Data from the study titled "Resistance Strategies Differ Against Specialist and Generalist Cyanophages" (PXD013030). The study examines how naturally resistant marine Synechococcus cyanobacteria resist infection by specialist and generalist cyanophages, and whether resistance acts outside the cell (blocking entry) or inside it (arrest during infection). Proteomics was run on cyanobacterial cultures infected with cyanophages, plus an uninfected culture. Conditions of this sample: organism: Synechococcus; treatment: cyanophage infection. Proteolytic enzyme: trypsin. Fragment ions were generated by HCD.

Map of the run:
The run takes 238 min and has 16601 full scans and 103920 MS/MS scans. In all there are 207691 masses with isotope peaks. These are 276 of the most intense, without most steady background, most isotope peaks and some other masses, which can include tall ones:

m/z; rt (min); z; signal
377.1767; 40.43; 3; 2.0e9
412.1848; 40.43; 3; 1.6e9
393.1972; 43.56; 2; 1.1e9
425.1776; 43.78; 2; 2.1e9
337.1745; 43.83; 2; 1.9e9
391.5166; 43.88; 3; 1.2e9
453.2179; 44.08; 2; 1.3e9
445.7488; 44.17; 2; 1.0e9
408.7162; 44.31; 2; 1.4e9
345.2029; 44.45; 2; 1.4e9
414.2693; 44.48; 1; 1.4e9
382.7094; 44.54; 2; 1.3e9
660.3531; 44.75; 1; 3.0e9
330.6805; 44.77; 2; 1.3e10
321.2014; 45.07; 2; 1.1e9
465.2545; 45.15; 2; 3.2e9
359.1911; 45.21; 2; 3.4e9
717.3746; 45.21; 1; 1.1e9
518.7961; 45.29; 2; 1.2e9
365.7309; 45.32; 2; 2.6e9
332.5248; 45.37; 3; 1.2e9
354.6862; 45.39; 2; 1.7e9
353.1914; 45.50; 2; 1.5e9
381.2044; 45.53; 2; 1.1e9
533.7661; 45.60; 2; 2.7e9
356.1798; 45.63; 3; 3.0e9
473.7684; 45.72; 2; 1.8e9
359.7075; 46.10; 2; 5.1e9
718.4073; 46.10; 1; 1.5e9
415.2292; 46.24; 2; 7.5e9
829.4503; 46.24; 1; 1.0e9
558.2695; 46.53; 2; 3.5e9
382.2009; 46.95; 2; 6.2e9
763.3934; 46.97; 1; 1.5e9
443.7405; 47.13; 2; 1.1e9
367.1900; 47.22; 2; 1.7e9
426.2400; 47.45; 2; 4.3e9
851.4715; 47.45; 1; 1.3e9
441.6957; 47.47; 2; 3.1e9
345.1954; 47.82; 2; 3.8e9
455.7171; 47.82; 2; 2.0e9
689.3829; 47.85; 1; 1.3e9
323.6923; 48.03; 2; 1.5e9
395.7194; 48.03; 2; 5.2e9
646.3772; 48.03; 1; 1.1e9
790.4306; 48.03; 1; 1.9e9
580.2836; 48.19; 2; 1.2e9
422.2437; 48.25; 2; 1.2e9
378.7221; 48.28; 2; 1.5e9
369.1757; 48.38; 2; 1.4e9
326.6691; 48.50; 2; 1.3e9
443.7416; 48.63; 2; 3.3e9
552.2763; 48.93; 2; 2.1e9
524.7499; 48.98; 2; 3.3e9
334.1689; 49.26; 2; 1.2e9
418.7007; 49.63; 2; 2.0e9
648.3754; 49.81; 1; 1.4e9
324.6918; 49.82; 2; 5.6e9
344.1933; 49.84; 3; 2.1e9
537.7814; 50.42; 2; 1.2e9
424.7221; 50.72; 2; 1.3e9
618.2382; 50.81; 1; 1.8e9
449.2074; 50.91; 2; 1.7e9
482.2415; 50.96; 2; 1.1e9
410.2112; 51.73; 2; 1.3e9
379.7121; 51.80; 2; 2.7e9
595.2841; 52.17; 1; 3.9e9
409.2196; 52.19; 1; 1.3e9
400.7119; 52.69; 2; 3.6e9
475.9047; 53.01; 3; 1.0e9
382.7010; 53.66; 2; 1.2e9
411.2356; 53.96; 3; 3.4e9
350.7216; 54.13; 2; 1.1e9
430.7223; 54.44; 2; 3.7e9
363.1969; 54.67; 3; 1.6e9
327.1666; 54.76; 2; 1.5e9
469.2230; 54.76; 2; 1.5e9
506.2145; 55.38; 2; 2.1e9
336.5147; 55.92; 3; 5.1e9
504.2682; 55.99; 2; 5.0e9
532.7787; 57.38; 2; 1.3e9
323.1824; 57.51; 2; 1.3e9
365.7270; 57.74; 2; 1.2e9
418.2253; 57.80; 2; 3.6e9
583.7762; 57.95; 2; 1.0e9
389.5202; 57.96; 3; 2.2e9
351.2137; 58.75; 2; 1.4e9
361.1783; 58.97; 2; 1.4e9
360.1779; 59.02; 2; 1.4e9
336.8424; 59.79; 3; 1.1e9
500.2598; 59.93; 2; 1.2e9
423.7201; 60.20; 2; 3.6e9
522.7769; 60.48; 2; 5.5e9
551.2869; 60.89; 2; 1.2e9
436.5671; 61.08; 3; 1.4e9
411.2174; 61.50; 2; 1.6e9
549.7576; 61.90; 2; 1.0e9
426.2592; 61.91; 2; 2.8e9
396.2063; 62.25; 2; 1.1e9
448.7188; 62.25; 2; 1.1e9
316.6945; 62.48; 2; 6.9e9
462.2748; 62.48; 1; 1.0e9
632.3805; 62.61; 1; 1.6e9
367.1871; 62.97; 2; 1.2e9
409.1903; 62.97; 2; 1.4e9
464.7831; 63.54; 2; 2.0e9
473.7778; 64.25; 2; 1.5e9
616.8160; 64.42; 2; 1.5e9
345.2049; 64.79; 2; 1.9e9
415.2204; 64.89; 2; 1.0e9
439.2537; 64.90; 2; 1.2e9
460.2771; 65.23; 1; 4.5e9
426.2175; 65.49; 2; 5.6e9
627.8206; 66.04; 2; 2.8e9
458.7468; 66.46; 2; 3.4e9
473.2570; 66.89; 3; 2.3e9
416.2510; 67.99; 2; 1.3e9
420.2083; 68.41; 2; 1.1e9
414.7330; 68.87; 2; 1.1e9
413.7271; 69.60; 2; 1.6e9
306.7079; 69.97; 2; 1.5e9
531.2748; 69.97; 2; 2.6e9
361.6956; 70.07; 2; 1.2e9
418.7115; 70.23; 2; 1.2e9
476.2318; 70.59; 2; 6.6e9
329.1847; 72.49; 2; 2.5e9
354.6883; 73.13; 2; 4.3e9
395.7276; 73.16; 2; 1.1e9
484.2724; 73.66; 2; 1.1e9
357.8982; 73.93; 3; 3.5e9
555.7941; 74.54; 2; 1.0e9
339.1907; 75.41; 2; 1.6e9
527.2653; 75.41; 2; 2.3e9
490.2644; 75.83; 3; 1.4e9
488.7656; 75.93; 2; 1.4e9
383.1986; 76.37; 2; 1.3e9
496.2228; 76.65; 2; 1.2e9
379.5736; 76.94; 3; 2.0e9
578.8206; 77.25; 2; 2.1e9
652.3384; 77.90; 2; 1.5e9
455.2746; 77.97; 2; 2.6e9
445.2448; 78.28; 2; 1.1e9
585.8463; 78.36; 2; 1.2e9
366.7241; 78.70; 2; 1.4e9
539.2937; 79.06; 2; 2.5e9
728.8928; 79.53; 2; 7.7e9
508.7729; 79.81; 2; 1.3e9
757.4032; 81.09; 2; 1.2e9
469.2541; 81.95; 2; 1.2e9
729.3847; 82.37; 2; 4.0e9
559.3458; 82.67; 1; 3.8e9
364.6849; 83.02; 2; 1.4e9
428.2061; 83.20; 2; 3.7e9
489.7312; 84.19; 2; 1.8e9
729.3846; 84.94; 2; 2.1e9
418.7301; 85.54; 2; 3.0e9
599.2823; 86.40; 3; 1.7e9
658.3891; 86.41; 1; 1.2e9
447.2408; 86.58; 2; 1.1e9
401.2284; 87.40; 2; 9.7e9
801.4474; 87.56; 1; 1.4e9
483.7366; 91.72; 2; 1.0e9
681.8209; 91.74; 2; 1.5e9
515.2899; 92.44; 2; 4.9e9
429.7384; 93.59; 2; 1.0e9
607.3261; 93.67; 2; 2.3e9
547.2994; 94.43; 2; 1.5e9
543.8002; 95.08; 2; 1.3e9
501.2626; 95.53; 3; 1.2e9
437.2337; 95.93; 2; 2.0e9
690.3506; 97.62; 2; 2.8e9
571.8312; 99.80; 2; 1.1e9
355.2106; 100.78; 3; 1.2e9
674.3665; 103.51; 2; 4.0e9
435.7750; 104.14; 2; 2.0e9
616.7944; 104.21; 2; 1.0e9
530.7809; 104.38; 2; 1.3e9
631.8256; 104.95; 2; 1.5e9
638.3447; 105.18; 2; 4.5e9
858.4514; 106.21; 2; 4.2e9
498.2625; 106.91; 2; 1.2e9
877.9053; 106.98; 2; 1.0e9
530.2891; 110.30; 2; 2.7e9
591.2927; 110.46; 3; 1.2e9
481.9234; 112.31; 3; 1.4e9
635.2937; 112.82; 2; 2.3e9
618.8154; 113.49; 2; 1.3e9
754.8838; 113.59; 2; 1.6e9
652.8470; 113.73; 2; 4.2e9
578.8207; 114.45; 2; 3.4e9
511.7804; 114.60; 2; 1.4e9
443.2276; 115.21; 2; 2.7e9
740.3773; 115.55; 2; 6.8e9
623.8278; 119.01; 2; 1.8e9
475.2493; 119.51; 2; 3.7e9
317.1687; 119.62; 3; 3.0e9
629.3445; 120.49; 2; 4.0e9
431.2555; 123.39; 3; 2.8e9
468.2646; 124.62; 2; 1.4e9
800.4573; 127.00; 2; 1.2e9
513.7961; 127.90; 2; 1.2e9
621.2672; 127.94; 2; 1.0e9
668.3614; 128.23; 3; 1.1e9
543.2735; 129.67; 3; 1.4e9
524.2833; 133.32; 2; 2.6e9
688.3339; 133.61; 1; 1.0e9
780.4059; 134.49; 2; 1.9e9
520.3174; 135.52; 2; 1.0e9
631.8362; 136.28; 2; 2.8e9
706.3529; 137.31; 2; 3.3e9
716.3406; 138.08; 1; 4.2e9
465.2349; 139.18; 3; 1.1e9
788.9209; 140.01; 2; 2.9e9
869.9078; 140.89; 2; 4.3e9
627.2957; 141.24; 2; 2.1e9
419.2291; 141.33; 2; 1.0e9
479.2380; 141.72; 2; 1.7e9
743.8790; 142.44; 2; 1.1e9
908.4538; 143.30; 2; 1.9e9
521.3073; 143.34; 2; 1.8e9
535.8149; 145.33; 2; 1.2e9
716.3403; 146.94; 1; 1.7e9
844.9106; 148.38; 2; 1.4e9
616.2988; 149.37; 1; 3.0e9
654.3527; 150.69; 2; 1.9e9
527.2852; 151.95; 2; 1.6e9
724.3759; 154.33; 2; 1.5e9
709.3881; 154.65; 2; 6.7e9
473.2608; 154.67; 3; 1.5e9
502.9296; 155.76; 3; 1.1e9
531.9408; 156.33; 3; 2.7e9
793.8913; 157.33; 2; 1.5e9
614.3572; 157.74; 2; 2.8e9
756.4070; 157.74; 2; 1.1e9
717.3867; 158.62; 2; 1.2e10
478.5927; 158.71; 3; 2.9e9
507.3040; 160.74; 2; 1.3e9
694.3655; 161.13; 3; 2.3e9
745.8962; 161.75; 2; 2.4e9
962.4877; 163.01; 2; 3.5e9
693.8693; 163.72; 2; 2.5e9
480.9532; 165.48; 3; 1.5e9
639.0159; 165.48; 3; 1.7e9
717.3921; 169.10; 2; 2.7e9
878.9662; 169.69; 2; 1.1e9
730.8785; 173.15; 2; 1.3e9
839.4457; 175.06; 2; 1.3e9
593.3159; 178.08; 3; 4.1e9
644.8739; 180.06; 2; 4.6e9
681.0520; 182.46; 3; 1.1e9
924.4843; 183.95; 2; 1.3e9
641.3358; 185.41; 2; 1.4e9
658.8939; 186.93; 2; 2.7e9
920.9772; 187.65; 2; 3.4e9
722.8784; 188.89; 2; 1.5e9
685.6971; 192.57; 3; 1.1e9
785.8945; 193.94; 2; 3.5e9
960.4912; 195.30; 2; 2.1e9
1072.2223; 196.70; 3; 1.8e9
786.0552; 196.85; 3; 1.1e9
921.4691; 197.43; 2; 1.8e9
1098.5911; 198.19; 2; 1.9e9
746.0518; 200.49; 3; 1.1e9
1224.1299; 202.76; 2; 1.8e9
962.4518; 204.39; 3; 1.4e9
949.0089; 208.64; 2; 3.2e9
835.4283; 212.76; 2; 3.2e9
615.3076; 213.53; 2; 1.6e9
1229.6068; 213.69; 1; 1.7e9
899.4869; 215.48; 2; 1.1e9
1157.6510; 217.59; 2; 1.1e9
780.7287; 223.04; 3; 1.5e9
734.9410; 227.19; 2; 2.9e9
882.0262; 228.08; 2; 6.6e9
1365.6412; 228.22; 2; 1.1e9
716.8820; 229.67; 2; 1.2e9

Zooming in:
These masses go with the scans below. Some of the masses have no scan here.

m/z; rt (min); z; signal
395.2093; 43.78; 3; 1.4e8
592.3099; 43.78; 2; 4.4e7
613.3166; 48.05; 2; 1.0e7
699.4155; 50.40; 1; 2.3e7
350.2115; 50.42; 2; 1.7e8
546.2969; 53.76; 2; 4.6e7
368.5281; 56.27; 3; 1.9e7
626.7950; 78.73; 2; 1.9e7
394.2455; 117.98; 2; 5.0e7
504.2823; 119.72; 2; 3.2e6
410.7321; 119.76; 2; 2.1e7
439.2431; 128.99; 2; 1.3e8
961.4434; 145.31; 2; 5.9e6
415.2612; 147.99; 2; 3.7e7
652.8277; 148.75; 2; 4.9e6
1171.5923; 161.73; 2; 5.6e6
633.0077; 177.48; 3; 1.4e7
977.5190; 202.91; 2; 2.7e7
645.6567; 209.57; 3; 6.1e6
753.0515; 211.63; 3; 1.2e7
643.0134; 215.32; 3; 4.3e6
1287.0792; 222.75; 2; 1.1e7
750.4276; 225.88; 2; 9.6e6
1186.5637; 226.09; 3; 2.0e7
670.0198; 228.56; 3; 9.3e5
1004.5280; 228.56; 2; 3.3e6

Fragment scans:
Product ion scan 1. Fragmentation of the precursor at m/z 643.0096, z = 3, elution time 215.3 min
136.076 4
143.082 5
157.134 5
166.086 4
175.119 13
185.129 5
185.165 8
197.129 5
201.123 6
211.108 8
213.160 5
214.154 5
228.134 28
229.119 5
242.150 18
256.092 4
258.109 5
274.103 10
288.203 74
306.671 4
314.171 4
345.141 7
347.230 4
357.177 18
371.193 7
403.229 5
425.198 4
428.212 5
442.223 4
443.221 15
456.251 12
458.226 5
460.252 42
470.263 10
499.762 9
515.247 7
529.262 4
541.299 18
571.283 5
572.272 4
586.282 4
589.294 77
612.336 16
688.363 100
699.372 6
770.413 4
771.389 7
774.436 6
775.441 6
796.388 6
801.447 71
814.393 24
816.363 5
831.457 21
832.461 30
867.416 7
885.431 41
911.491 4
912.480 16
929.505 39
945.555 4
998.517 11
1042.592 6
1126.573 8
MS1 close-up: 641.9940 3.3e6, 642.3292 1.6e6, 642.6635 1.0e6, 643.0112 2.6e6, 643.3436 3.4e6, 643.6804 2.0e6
Interpretation: VQELAASDALQLVEGDLR 0.99
Fragment matches: 157.134 (internal LA-CO), 175.119 (y1), 185.129 (internal LA), 185.165 (internal LV-CO), 201.123 (internal VE-CO), 211.108 (b2-NH3), 213.160 (internal LV), 228.134 (b2), 229.119 (internal VE), 256.092 (internal ASD-H2O), 258.109 (internal QE), 274.103 (internal ASD), 288.203 (y2), 314.171 (internal ELA), 345.141 (internal AASD), 357.177 (b3), 371.193 (internal QEL), 403.229 (y3), 428.212 (internal DALQ), 443.221 (y4-NH3), 456.251 (y8-H2O 2+), 460.252 (y4), 470.263 (b4), 541.299 (b5), 571.283 (y5-H2O), 572.272 (y5-NH3), 589.294 (y5), 612.336 (b6), 688.363 (y6), 699.372 (b7), 796.388 (b8-H2O), 801.447 (y7), 814.393 (b8), 867.416 (b9-H2O), 885.431 (b9), 911.491 (y8-H2O), 912.480 (y8-NH3), 929.505 (y8), 998.517 (b10), 1042.592 (y9), 1126.573 (b11)
Looks chimeric with: AAVSADSSGSFIGGGELASLK (3+), giving 143.082 (b2), 242.150 (b3), 347.230 (y3), 515.247 (b6), 774.436 (y8), 831.457 (y9)

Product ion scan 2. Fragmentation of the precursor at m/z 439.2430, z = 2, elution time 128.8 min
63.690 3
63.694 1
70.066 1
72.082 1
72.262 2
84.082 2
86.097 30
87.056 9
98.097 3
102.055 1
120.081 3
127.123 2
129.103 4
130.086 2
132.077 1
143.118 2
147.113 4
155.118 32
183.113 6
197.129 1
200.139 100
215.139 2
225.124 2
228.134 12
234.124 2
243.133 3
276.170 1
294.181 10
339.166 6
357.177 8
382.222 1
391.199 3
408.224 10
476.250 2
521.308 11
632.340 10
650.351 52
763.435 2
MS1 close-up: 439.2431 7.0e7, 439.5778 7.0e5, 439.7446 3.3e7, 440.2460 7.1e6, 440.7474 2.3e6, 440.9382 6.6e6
Interpretation: (cam)-GIELNFK 0.80
Fragment matches: 84.082 (imm. K-NH3), 86.097 (imm. L/I), 87.056 (a1), 102.055 (imm. E), 120.081 (imm. F), 129.103 (y1-H2O), 130.086 (y1-NH3), 147.113 (y1), 200.139 (a2), 215.139 (internal IE-CO), 225.124 (internal IE-H2O), 228.134 (b2), 243.133 (internal IE), 276.170 (y2-H2O), 294.181 (y2), 339.166 (b3-H2O), 357.177 (b3), 382.222 (y6 2+), 391.199 (y3-NH3), 408.224 (y3), 521.308 (y4), 632.340 (y5-H2O), 650.351 (y5), 763.435 (y6)

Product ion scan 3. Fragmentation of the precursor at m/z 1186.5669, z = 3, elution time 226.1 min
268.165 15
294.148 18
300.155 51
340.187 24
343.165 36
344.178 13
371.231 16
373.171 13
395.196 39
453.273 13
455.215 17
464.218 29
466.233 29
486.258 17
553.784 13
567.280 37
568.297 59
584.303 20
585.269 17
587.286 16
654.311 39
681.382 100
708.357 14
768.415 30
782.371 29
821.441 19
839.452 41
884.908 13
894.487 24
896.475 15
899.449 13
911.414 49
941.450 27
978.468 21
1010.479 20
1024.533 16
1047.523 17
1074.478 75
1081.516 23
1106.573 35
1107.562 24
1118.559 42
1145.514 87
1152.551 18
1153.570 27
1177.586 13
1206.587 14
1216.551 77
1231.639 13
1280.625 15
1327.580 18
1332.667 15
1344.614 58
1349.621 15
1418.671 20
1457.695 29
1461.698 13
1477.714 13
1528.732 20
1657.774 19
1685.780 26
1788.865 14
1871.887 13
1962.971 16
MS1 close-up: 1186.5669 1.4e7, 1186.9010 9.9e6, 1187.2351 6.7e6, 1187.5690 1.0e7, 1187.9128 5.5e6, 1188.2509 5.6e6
Interpretation: LDPELLSAGQETC(cam)EAATLEALQAAYEQSTATM(ox)K with an M+1 precursor 0.99
Fragment matches: 294.148 (y2), 340.187 (internal PEL), 373.171 (internal EAAT), 395.196 (y3), 453.273 (internal PELL), 455.215 (b4), 466.233 (y4), 567.280 (y5), 568.297 (b5), 654.311 (y6), 681.382 (b6), 768.415 (b7), 782.371 (y7), 821.441 (b8-H2O), 839.452 (b8), 896.475 (b9), 911.414 (y8), 1010.479 (y9-CH4SO), 1024.533 (b10), 1074.478 (y9), 1081.516 (y10-CH4SO), 1145.514 (y10), 1152.551 (y11-CH4SO), 1153.570 (b11), 1216.551 (y11), 1327.580 (y12-NH3), 1344.614 (y12), 1457.695 (y13), 1528.732 (y14), 1657.774 (y15), 1685.780 (b16)

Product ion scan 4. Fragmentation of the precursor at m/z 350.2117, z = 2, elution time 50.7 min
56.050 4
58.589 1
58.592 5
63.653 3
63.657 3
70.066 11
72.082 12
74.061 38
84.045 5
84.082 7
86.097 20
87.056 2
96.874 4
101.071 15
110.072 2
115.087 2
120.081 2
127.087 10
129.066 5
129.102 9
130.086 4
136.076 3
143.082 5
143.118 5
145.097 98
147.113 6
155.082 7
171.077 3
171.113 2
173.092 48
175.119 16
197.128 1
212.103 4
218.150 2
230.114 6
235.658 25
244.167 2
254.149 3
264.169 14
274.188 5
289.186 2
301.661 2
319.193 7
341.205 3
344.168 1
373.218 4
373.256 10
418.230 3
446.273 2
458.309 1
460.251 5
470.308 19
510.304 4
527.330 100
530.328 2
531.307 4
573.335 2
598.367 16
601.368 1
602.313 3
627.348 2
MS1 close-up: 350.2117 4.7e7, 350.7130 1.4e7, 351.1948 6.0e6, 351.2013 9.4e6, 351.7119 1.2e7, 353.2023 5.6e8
Interpretation: TAGPVVR 0.99
Fragment matches: 70.066 (imm. P), 72.082 (imm. V), 74.061 (a1), 101.071 (internal AG-CO), 129.066 (internal AG), 145.097 (a2), 155.082 (b2-H2O), 173.092 (b2), 175.119 (y1), 197.128 (internal PV), 212.103 (b3-H2O), 230.114 (b3), 235.658 (y4 2+), 254.149 (internal GPV), 264.169 (y5 2+), 274.188 (y2), 341.205 (prec-H2O 2+), 373.256 (y3), 470.308 (y4), 510.304 (y5-NH3), 527.330 (y5), 598.367 (y6)

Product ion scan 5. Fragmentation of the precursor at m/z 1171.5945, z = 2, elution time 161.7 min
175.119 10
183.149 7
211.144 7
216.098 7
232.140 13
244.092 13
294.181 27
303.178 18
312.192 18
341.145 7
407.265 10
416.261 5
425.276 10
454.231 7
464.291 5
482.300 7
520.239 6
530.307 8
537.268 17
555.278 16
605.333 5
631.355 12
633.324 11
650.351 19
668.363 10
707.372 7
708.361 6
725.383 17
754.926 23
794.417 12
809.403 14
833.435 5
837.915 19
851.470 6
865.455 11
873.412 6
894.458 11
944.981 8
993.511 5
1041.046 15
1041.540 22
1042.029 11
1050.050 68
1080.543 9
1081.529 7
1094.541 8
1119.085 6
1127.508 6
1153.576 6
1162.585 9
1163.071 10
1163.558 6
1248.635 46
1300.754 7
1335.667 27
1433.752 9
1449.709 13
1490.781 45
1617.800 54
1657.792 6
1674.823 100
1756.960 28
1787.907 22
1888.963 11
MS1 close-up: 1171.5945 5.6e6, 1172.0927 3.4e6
Interpretation: (cam)-GEPLTLGPANSPASQAYTNIAGR 0.35; alternatively GE(cam)PLTLGPANSPASQAYTNIAGR 0.30
The peaks do not settle the modification site.
Fragment matches, assuming the first: 175.119 (y1), 183.149 (internal PL-CO), 211.144 (internal PL), 216.098 (a2), 232.140 (y2), 244.092 (b2), 294.181 (internal PLT-H2O), 303.178 (y3), 312.192 (internal PLT), 341.145 (b3), 416.261 (y4), 425.276 (internal PLTL), 454.231 (b4), 482.300 (internal PLTLG), 530.307 (y5), 537.268 (b5-H2O), 555.278 (b5), 631.355 (y6), 650.351 (b6-H2O), 668.363 (b6), 707.372 (b7-H2O), 725.383 (b7), 794.417 (y7), 809.403 (y16 2+), 837.915 (y17 2+), 865.455 (y8), 894.458 (y18 2+), 944.981 (y19 2+), 993.511 (y9), 1041.046 (y21-H2O 2+), 1041.540 (y21-NH3 2+), 1050.050 (y21 2+), 1080.543 (y10), 1094.541 (b11), 1162.585 (prec-H2O 2+), 1163.071 (prec-NH3 2+), 1248.635 (y12), 1335.667 (y13), 1449.709 (y14), 1617.800 (y16), 1657.792 (y17-NH3), 1674.823 (y17), 1787.907 (y18), 1888.963 (y19)

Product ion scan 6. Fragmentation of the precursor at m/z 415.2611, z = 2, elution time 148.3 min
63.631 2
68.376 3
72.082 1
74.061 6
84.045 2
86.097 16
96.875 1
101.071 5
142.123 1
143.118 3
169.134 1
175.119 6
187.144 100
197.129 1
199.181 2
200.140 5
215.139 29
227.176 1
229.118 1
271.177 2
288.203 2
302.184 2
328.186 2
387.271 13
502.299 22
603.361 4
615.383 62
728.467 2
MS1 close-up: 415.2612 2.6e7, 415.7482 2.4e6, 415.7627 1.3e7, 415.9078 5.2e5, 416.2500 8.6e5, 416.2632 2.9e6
Interpretation: TLLDVIR 0.99
Fragment matches: 72.082 (imm. V), 74.061 (a1), 86.097 (imm. L/I), 175.119 (y1), 187.144 (a2), 197.129 (b2-H2O), 199.181 (internal LL-CO), 215.139 (b2), 227.176 (internal LL), 229.118 (internal LD), 271.177 (y2-NH3), 288.203 (y2), 328.186 (internal LDV), 387.271 (y3), 502.299 (y4), 615.383 (y5), 728.467 (y6)

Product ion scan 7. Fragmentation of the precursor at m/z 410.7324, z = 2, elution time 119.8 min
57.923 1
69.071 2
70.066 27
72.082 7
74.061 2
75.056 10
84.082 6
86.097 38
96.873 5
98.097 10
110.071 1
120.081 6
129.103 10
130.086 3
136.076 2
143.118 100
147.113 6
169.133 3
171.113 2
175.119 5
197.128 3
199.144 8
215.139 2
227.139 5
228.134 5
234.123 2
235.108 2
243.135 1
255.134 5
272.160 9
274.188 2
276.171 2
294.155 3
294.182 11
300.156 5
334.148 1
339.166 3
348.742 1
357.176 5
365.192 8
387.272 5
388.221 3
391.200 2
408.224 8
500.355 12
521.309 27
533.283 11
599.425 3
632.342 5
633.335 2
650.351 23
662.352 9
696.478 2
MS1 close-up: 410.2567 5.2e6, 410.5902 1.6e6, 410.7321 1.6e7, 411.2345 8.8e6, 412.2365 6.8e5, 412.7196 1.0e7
Interpretation: GIELNFK 0.99
Fragment matches: 84.082 (imm. K-NH3), 86.097 (imm. L/I), 120.081 (imm. F), 129.103 (y1-H2O), 130.086 (y1-NH3), 143.118 (a2), 147.113 (y1), 171.113 (b2), 215.139 (internal IE-CO), 228.134 (internal LN), 243.135 (internal IE), 272.160 (a3), 276.171 (y2-H2O), 294.182 (y2), 300.156 (b3), 339.166 (internal ELN-H2O), 357.176 (internal ELN), 391.200 (y3-NH3), 408.224 (y3), 521.309 (y4), 632.342 (y5-H2O), 650.351 (y5)

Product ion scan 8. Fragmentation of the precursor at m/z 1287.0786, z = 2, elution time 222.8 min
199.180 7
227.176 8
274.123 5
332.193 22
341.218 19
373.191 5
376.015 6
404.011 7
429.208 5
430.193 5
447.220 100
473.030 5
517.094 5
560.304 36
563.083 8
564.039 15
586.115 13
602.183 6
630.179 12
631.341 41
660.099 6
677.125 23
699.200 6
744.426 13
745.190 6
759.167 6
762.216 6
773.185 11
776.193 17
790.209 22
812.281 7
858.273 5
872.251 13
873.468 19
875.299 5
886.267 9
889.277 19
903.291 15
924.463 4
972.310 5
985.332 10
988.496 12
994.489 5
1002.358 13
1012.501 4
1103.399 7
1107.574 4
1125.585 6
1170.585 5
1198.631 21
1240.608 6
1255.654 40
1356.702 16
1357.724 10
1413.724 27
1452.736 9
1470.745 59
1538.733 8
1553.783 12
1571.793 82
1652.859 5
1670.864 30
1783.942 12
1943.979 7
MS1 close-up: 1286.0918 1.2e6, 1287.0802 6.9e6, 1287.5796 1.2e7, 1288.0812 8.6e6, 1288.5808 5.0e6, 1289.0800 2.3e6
Interpretation: no confident match

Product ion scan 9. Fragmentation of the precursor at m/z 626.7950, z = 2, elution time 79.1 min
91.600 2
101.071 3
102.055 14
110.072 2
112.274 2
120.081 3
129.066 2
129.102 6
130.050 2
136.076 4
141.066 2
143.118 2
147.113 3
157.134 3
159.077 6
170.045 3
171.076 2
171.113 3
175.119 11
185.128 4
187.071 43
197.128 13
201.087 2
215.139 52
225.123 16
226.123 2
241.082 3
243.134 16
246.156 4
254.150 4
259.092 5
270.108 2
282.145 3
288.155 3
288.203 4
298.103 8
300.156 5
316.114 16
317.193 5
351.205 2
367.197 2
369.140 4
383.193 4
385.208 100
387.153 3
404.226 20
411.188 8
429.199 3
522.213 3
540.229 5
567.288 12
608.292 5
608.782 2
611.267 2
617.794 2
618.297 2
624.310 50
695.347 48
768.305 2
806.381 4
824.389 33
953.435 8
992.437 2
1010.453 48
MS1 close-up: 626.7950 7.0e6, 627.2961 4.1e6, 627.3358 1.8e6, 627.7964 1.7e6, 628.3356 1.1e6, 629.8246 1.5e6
Interpretation: ELGEEAGYSAAR 0.99
Fragment matches: 101.071 (internal AG-CO), 102.055 (a1), 129.066 (internal AG), 136.076 (imm. Y), 141.066 (internal SA-H2O), 143.118 (internal LG-CO), 159.077 (internal SA), 171.113 (internal LG), 175.119 (y1), 187.071 (internal GE), 201.087 (internal EA), 215.139 (a2), 225.123 (b2-H2O), 241.082 (internal EE-H2O), 243.134 (b2), 246.156 (y2), 259.092 (internal EE), 282.145 (b3-H2O), 298.103 (internal GEE-H2O), 300.156 (b3), 316.114 (internal GEE), 317.193 (y3), 387.153 (internal GEEA), 404.226 (y4), 411.188 (b4-H2O), 429.199 (b4), 540.229 (b5-H2O), 567.288 (y5), 611.267 (b6-H2O), 617.794 (prec-H2O 2+), 618.297 (prec-H2O 2+ 13C), 624.310 (y6), 695.347 (y7), 806.381 (y8-H2O), 824.389 (y8), 953.435 (y9), 992.437 (y10-H2O), 1010.453 (y10)

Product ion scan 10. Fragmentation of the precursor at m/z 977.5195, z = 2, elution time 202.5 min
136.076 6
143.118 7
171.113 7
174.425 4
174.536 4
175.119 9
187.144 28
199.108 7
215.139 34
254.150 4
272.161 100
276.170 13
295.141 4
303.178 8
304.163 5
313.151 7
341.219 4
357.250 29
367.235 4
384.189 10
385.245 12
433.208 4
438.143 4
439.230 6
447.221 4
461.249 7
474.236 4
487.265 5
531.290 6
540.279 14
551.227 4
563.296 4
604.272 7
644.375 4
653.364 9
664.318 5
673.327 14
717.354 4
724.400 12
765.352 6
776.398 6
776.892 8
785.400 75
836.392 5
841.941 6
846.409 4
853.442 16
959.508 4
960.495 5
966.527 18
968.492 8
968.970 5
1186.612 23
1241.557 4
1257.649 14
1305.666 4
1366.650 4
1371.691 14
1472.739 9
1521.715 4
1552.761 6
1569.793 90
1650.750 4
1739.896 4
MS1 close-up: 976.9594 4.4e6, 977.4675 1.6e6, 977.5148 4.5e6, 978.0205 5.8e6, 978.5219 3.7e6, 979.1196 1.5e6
Interpretation: none found

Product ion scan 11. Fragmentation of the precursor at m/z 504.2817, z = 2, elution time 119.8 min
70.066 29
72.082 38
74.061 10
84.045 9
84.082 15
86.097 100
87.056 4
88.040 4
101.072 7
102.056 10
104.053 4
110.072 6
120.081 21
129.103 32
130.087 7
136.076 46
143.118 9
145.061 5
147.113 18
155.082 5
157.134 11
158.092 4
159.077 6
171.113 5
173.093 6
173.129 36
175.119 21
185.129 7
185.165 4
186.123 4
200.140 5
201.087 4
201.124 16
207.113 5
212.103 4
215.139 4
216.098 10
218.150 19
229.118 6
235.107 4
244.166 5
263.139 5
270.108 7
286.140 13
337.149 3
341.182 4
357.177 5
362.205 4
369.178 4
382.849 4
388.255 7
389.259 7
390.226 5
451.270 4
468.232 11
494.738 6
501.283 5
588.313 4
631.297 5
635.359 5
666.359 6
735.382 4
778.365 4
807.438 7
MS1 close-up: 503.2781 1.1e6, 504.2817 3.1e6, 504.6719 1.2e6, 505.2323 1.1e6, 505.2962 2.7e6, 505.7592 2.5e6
Interpretation: unknown

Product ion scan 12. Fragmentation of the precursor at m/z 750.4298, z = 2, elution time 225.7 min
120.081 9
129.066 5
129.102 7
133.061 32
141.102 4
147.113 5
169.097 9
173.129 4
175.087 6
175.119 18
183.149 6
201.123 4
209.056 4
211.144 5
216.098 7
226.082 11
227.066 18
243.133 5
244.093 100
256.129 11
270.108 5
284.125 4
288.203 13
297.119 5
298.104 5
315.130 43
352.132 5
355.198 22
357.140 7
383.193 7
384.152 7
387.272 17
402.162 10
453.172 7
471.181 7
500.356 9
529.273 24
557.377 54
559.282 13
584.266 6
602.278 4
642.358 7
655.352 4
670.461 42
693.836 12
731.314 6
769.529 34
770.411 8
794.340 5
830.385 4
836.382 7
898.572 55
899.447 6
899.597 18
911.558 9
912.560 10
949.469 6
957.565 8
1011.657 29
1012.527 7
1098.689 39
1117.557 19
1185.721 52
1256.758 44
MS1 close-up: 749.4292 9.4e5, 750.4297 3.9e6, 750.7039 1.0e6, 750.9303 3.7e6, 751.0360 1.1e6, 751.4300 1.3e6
Interpretation: DQASSLEVLGLVLR 0.99
Fragment matches: 173.129 (internal SL-CO), 175.119 (y1), 201.123 (internal SL), 216.098 (a2), 226.082 (b2-H2O), 227.066 (b2-NH3), 243.133 (internal LE), 244.093 (b2), 288.203 (y2), 297.119 (b3-H2O), 298.104 (b3-NH3), 315.130 (b3), 384.152 (b4-H2O), 387.272 (y3), 402.162 (b4), 471.181 (b5-H2O), 500.356 (y4), 557.377 (y5), 584.266 (b6-H2O), 602.278 (b6), 670.461 (y6), 731.314 (b7), 769.529 (y7), 830.385 (b8), 898.572 (y8), 1011.657 (y9), 1098.689 (y10), 1185.721 (y11), 1256.758 (y12)

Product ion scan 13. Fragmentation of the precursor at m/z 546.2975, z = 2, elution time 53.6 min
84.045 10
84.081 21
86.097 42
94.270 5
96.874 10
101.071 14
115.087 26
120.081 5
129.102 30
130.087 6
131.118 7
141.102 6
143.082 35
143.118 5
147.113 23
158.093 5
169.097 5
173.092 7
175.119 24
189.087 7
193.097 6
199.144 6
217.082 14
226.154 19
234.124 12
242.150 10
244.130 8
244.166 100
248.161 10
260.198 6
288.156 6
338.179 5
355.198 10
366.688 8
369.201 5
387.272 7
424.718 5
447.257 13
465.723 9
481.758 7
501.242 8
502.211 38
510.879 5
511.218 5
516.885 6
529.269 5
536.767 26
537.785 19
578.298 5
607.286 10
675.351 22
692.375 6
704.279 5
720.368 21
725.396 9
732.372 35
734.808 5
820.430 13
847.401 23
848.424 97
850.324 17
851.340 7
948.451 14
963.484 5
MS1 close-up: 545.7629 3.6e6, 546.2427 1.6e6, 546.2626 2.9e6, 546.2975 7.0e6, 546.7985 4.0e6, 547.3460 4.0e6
Interpretation: (cam)-YRETIQPK 0.40; alternatively YRE(cam)TIQPK 0.15
The peaks do not settle the modification site.
Fragment matches, assuming the first: 84.045 (imm. E-H2O), 84.081 (imm. K-NH3), 86.097 (imm. L/I), 101.071 (imm. Q), 129.102 (y1-H2O), 130.087 (y1-NH3), 147.113 (y1), 193.097 (a1), 226.154 (y2-H2O), 244.166 (y2), 355.198 (y3-NH3), 424.718 (b6 2+), 537.785 (prec-NH3 2+), 607.286 (b4), 692.375 (a5), 720.368 (b5), 820.430 (a6), 848.424 (b6)

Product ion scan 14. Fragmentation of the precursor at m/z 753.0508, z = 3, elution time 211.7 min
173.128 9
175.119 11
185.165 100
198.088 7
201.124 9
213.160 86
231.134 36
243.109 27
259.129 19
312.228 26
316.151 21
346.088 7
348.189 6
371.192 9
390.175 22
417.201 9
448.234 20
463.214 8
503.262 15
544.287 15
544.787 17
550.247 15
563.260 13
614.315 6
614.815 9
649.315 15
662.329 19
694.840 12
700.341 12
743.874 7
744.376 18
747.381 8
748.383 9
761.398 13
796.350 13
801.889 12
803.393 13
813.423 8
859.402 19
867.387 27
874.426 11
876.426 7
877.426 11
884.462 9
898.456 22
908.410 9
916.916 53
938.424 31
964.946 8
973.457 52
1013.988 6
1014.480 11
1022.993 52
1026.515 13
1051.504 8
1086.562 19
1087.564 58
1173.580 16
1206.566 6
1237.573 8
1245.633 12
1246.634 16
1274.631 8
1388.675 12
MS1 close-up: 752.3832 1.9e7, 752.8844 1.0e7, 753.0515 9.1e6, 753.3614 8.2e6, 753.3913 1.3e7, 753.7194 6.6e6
Interpretation: VIVLDDDVNTFQHVVDC(cam)LR 0.99
Fragment matches: 175.119 (y1), 185.165 (a2), 213.160 (b2), 312.228 (b3), 346.088 (internal DDD), 448.234 (y3), 563.260 (y4), 662.329 (y5), 694.840 (y11 2+), 744.376 (y12 2+), 761.398 (y6), 801.889 (y13 2+), 859.402 (y14 2+), 898.456 (y7), 908.410 (y15-NH3 2+), 916.916 (y15 2+), 964.946 (y16-NH3 2+), 973.457 (y16 2+), 1013.988 (y17-H2O 2+), 1014.480 (y17-NH3 2+), 1022.993 (y17 2+), 1026.515 (y8), 1173.580 (y9), 1274.631 (y10), 1388.675 (y11)

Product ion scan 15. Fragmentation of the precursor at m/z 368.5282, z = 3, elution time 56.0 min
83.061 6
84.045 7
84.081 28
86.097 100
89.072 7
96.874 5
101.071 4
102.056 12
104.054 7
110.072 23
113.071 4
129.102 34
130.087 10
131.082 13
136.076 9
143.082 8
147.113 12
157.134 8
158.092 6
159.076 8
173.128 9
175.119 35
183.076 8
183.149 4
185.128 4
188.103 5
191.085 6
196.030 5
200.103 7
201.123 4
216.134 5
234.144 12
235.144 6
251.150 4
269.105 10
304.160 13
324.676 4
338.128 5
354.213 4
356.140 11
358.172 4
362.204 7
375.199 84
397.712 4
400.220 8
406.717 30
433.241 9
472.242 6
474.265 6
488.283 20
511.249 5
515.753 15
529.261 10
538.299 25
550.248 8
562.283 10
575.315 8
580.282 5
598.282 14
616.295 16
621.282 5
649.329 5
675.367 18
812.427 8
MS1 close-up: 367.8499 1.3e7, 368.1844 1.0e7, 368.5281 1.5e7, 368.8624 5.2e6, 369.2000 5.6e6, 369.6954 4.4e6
Interpretation: KVGDESLAER 0.99
Fragment matches: 84.045 (imm. E-H2O), 84.081 (imm. K-NH3), 86.097 (imm. L/I), 102.056 (imm. E), 157.134 (internal LA-CO), 158.092 (y1-NH3), 173.128 (internal SL-CO), 175.119 (y1), 185.128 (internal LA), 188.103 (y3 2+), 201.123 (internal SL), 304.160 (y2), 358.172 (y3-NH3), 375.199 (y3), 400.220 (b4), 488.283 (y4), 511.249 (b5-H2O), 529.261 (b5), 575.315 (y5), 598.282 (b6-H2O), 616.295 (b6)
Looks chimeric with: ASMHLEAGASK (3+), giving 147.113 (y1), 159.076 (b2), 234.144 (y2), 362.204 (y4), 433.241 (y5), 562.283 (y6), 675.367 (y7), 812.427 (y8)

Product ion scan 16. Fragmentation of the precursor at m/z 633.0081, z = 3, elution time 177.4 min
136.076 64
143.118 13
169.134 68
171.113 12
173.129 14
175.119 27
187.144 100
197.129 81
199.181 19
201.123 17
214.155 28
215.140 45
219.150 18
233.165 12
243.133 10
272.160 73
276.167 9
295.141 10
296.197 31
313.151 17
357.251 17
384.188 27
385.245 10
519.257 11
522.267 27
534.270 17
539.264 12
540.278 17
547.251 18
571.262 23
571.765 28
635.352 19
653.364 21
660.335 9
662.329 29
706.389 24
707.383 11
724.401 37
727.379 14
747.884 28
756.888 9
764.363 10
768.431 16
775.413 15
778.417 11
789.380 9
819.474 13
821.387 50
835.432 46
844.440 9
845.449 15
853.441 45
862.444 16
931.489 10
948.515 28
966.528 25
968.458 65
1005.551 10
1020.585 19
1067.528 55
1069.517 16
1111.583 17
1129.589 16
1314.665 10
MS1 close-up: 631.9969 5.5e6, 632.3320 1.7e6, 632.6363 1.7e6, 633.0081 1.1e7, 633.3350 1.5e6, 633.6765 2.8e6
Interpretation: TLGLPTNAYIEALTYTR 0.99
Fragment matches: 136.076 (imm. Y), 143.118 (internal LG-CO), 171.113 (internal LG), 175.119 (y1), 187.144 (a2), 197.129 (b2-H2O), 215.140 (b2), 243.133 (internal IE), 272.160 (b3), 276.167 (y2), 295.141 (internal PTN-H2O), 313.151 (internal PTN), 357.251 (a4), 384.188 (internal PTNA), 385.245 (b4), 522.267 (y4-H2O), 540.278 (y4), 547.251 (internal PTNAY), 635.352 (y5-H2O), 653.364 (y5), 660.335 (internal PTNAYI), 706.389 (y6-H2O), 724.401 (y6), 747.884 (y13-H2O 2+), 756.888 (y13 2+), 768.431 (b8), 835.432 (y7-H2O), 853.441 (y7), 931.489 (b9), 948.515 (y8-H2O), 966.528 (y8), 1111.583 (y9-H2O), 1129.589 (y9), 1314.665 (y11)
Looks chimeric with: QQHFFVSC(cam)SLQDMLR (3+), giving 534.270 (y4), 662.329 (y5), 775.413 (y6), 862.444 (y7)

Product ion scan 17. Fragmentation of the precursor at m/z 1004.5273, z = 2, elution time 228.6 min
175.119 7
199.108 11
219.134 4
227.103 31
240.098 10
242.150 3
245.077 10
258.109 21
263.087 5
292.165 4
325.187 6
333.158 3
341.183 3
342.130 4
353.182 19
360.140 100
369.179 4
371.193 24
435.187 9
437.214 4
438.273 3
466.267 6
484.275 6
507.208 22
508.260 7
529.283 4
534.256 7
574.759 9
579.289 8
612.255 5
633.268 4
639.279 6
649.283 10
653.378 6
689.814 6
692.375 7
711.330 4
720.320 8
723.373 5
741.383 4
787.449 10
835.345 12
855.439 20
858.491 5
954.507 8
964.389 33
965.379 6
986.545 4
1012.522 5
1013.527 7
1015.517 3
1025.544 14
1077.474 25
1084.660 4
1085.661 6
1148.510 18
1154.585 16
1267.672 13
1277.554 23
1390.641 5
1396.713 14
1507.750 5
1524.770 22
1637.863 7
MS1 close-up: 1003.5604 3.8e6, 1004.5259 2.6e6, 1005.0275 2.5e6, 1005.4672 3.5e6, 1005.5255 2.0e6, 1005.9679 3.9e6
Interpretation: EQLIQELEAVYLAAFDR 0.99
Fragment matches: 175.119 (y1), 240.098 (b2-H2O), 258.109 (b2), 353.182 (b3-H2O), 371.193 (b3), 437.214 (y3), 466.267 (b4-H2O), 484.275 (b4), 579.289 (y5), 692.375 (y6), 723.373 (b6-H2O), 741.383 (b6), 855.439 (y7), 954.507 (y8), 1025.544 (y9), 1154.585 (y10), 1267.672 (y11), 1396.713 (y12), 1507.750 (y13-NH3), 1524.770 (y13), 1637.863 (y14)

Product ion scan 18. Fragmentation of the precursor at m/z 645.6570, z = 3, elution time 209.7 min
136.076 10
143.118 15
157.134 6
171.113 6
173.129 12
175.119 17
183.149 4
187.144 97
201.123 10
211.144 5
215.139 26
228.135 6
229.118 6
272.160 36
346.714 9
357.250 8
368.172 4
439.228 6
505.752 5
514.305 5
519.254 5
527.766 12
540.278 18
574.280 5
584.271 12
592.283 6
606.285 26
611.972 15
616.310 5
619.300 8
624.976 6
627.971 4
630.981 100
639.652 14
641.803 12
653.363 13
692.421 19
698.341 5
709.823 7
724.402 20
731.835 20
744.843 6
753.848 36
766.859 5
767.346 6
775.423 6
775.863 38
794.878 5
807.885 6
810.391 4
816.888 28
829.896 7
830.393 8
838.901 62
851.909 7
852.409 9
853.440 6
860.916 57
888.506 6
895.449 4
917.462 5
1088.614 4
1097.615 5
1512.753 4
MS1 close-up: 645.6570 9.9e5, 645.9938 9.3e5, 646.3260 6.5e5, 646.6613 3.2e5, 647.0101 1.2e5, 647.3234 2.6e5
Compared with scan 16, the neutral mass is about 37.95 Da heavier. The peaks in common include scan 16's b2, b3, y1, y4, y5 and y6. Moved by the same mass, divided by the ion's charge: that scan's y13 2+ to 775.863.
Interpretation: TLGLPTNAYIEALTYTR and a calcium ion in place of two protons (+37.947 Da), position not fixed by the fragments 0.90
Fragment matches: 136.076 (imm. Y), 143.118 (internal LG-CO), 171.113 (internal LG), 175.119 (y1), 183.149 (internal LP-CO), 187.144 (a2), 211.144 (internal LP), 215.139 (b2), 272.160 (b3), 439.228 (y3), 540.278 (y4), 574.280 (y15 3+), 584.271 (y9 2+), 611.972 (y16 3+), 639.652 (prec-H2O 3+), 653.363 (y5), 724.402 (y6), 766.859 (y13-H2O 2+), 767.346 (y13-NH3 2+), 775.863 (y13 2+), 851.909 (y15-H2O 2+), 852.409 (y15-NH3 2+), 860.916 (y15 2+), 917.462 (y16 2+)

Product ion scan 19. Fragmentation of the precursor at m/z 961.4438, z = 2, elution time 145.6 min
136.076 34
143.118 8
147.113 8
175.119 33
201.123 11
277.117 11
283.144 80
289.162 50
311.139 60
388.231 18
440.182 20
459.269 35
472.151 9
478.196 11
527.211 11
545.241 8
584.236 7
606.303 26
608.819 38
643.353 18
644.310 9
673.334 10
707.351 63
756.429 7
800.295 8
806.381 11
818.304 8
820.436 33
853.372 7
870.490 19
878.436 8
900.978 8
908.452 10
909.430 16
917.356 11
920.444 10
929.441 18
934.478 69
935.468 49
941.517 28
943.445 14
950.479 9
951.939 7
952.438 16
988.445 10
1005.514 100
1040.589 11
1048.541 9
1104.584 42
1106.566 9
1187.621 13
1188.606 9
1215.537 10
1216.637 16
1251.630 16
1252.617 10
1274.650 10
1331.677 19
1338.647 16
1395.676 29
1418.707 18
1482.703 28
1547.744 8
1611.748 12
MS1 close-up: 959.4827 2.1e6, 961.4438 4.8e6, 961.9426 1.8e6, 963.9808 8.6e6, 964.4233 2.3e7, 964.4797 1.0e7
Interpretation: YFESGSM(ox)VANLTM(ox)AVNR 0.99
Fragment matches: 136.076 (imm. Y), 175.119 (y1), 277.117 (internal FE), 283.144 (a2), 289.162 (y2), 311.139 (b2), 388.231 (y3), 440.182 (b3), 459.269 (y4), 527.211 (b4), 584.236 (b5), 606.303 (y5), 643.353 (y6-CH4SO), 707.351 (y6), 800.295 (b7-H2O), 806.381 (y15 2+), 818.304 (b7), 820.436 (y7), 853.372 (b8-CH4SO), 929.441 (prec-CH4SO 2+), 934.478 (y8), 941.517 (y9-CH4SO), 952.438 (prec-H2O 2+), 1005.514 (y9), 1040.589 (y10-CH4SO), 1104.584 (y10), 1187.621 (y11-CH4SO), 1215.537 (b11), 1251.630 (y11), 1274.650 (y12-CH4SO), 1331.677 (y13-CH4SO), 1338.647 (y12), 1395.676 (y13), 1418.707 (y14-CH4SO), 1482.703 (y14), 1547.744 (y15-CH4SO), 1611.748 (y15)

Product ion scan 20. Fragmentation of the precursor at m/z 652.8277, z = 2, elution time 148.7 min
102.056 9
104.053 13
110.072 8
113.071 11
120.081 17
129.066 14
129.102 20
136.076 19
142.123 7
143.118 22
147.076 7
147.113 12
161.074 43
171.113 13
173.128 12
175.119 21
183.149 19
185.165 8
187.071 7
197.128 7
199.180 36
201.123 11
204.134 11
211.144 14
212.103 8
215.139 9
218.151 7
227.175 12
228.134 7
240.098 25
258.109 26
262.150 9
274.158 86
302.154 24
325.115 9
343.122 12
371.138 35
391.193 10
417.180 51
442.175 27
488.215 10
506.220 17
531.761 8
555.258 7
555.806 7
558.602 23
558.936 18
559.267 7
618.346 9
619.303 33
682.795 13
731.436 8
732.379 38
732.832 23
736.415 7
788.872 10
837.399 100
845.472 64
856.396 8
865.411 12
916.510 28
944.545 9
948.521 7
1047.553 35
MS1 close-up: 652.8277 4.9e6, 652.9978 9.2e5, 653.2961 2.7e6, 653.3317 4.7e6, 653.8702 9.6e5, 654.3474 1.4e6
Interpretation: EQMALLLDESR 0.99
Fragment matches: 102.056 (a1), 104.053 (imm. M), 175.119 (y1), 240.098 (b2-H2O), 258.109 (b2), 262.150 (y2), 371.138 (b3-H2O), 391.193 (y3), 442.175 (b4-H2O), 488.215 (y4-H2O), 506.220 (y4), 555.258 (b5-H2O), 619.303 (y5), 845.472 (y7), 916.510 (y8), 1047.553 (y9)

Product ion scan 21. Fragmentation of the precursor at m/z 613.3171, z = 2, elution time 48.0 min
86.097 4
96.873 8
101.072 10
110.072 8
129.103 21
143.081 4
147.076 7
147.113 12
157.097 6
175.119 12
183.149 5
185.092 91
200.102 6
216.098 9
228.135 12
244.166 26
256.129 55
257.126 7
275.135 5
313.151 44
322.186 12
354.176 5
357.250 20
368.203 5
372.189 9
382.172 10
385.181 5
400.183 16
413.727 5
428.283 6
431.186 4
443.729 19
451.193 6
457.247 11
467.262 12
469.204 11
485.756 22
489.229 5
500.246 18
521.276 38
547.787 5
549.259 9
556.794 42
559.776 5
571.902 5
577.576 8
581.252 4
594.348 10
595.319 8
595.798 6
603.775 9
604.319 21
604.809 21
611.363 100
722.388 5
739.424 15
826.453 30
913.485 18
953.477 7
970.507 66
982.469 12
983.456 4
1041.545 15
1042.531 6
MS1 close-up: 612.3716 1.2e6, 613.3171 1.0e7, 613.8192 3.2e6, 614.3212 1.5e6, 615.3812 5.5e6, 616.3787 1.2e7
Interpretation: (ac)-AAAGSSQPNRPK 0.99
Fragment matches: 101.072 (imm. Q), 129.103 (y1-H2O), 143.081 (internal AA), 147.113 (y1), 157.097 (a2), 185.092 (b2), 200.102 (internal AAG), 216.098 (internal SQ), 228.135 (a3), 244.166 (y2), 256.129 (b3), 313.151 (b4), 368.203 (internal PNR), 372.189 (a5), 382.172 (b5-H2O), 400.183 (b5), 413.727 (y7 2+), 457.247 (y8 2+), 469.204 (b6-H2O), 485.756 (y9 2+), 521.276 (y10 2+), 547.787 (y11-H2O 2+), 556.794 (y11 2+), 604.319 (prec-H2O 2+), 604.809 (prec-NH3 2+), 611.363 (y5), 722.388 (y6-NH3), 739.424 (y6), 826.453 (y7), 913.485 (y8), 953.477 (y9-NH3), 970.507 (y9), 982.469 (b10), 1041.545 (y10)

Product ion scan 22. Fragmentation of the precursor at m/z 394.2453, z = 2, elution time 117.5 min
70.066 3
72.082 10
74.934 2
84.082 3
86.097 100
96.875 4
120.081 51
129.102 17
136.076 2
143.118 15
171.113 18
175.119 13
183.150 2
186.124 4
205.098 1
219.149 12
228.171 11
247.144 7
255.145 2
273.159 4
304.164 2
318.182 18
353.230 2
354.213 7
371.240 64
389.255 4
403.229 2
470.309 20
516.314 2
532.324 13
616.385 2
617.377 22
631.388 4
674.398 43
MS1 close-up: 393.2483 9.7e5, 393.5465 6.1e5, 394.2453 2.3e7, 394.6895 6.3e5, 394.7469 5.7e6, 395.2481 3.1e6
Interpretation: LGFVPVR 0.99
Fragment matches: 70.066 (imm. P), 72.082 (imm. V), 86.097 (imm. L/I), 120.081 (imm. F), 143.118 (a2), 171.113 (b2), 175.119 (y1), 205.098 (internal GF), 219.149 (internal FV-CO), 247.144 (internal FV), 304.164 (internal GFV), 318.182 (b3), 353.230 (y3-H2O), 354.213 (y3-NH3), 371.240 (y3), 470.309 (y4), 617.377 (y5), 674.398 (y6)

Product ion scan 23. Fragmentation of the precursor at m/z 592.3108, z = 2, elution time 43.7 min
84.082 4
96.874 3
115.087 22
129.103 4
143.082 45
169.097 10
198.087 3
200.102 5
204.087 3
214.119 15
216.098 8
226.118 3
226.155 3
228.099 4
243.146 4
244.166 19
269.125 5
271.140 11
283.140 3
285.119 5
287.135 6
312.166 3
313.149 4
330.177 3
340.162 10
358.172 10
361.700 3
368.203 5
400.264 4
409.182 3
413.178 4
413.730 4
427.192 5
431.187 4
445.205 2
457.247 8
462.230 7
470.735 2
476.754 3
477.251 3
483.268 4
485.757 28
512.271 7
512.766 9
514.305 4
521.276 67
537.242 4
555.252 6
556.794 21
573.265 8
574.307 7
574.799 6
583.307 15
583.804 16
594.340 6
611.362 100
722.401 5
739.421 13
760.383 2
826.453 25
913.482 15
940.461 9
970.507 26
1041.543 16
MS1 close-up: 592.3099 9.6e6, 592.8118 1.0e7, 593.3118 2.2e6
Against scan 21, this peptide measures about 42.01 Da lighter. Shared peaks include scan 21's y7 2+, y8, y8 2+, y9, y9 2+, y10, y10 2+ and y11 2+. Shifted by that mass: scan 21's b2 to 143.082, b3 to 214.119, b4 to 271.140, b5 to 358.172, b10 to 940.461.
Interpretation: AAAGSSQPNRPK 0.99
Fragment matches: 84.082 (imm. K-NH3), 115.087 (a2), 129.103 (y1-H2O), 143.082 (b2), 198.087 (internal SQ-H2O), 200.102 (internal AAG), 214.119 (b3), 216.098 (internal SQ), 226.118 (internal QP), 226.155 (y2-H2O), 243.146 (a4), 244.166 (y2), 271.140 (b4), 287.135 (internal AAGS), 313.149 (internal SQP), 330.177 (a5), 340.162 (b5-H2O), 358.172 (b5), 361.700 (y6-NH3 2+), 368.203 (internal PNR), 400.264 (y3), 413.730 (y7 2+), 427.192 (b6-H2O), 445.205 (b6), 457.247 (y8 2+), 470.735 (b10 2+), 476.754 (y9-H2O 2+), 485.757 (y9 2+), 512.271 (y10-H2O 2+), 512.766 (y10-NH3 2+), 514.305 (y4), 521.276 (y10 2+), 555.252 (b7-H2O), 556.794 (y11 2+), 573.265 (b7), 583.307 (prec-H2O 2+), 583.804 (prec-NH3 2+), 594.340 (y5-NH3), 611.362 (y5), 722.401 (y6-NH3), 739.421 (y6), 826.453 (y7), 913.482 (y8), 940.461 (b10), 970.507 (y9), 1041.543 (y10)

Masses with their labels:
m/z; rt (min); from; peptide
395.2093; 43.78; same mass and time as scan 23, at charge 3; AAAGSSQPNRPK
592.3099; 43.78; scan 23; AAAGSSQPNRPK
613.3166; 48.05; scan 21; (ac)-AAAGSSQPNRPK
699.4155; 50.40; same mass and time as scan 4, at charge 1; TAGPVVR
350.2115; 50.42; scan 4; TAGPVVR
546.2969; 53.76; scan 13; (cam)-YRETIQPK (only a guess)
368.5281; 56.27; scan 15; KVGDESLAER
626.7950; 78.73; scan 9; ELGEEAGYSAAR
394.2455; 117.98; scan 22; LGFVPVR
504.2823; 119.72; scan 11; unassigned
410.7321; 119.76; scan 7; GIELNFK
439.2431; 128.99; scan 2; (cam)-GIELNFK (uncertain)
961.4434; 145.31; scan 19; YFESGSM(ox)VANLTM(ox)AVNR
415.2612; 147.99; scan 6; TLLDVIR
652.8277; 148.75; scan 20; EQMALLLDESR
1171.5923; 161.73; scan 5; (cam)-GEPLTLGPANSPASQAYTNIAGR (only a guess)
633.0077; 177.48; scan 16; TLGLPTNAYIEALTYTR
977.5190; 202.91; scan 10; unassigned
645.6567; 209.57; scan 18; TLGLPTNAYIEALTYTR + a calcium ion in place of two protons (+37.947 Da) (site open)
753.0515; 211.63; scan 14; VIVLDDDVNTFQHVVDC(cam)LR
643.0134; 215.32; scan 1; VQELAASDALQLVEGDLR
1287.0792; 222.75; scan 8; unassigned
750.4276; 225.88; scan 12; DQASSLEVLGLVLR
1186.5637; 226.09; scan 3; LDPELLSAGQETC(cam)EAATLEALQAAYEQSTATM(ox)K with an M+1 precursor
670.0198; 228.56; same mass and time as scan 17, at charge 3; EQLIQELEAVYLAAFDR
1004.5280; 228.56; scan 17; EQLIQELEAVYLAAFDR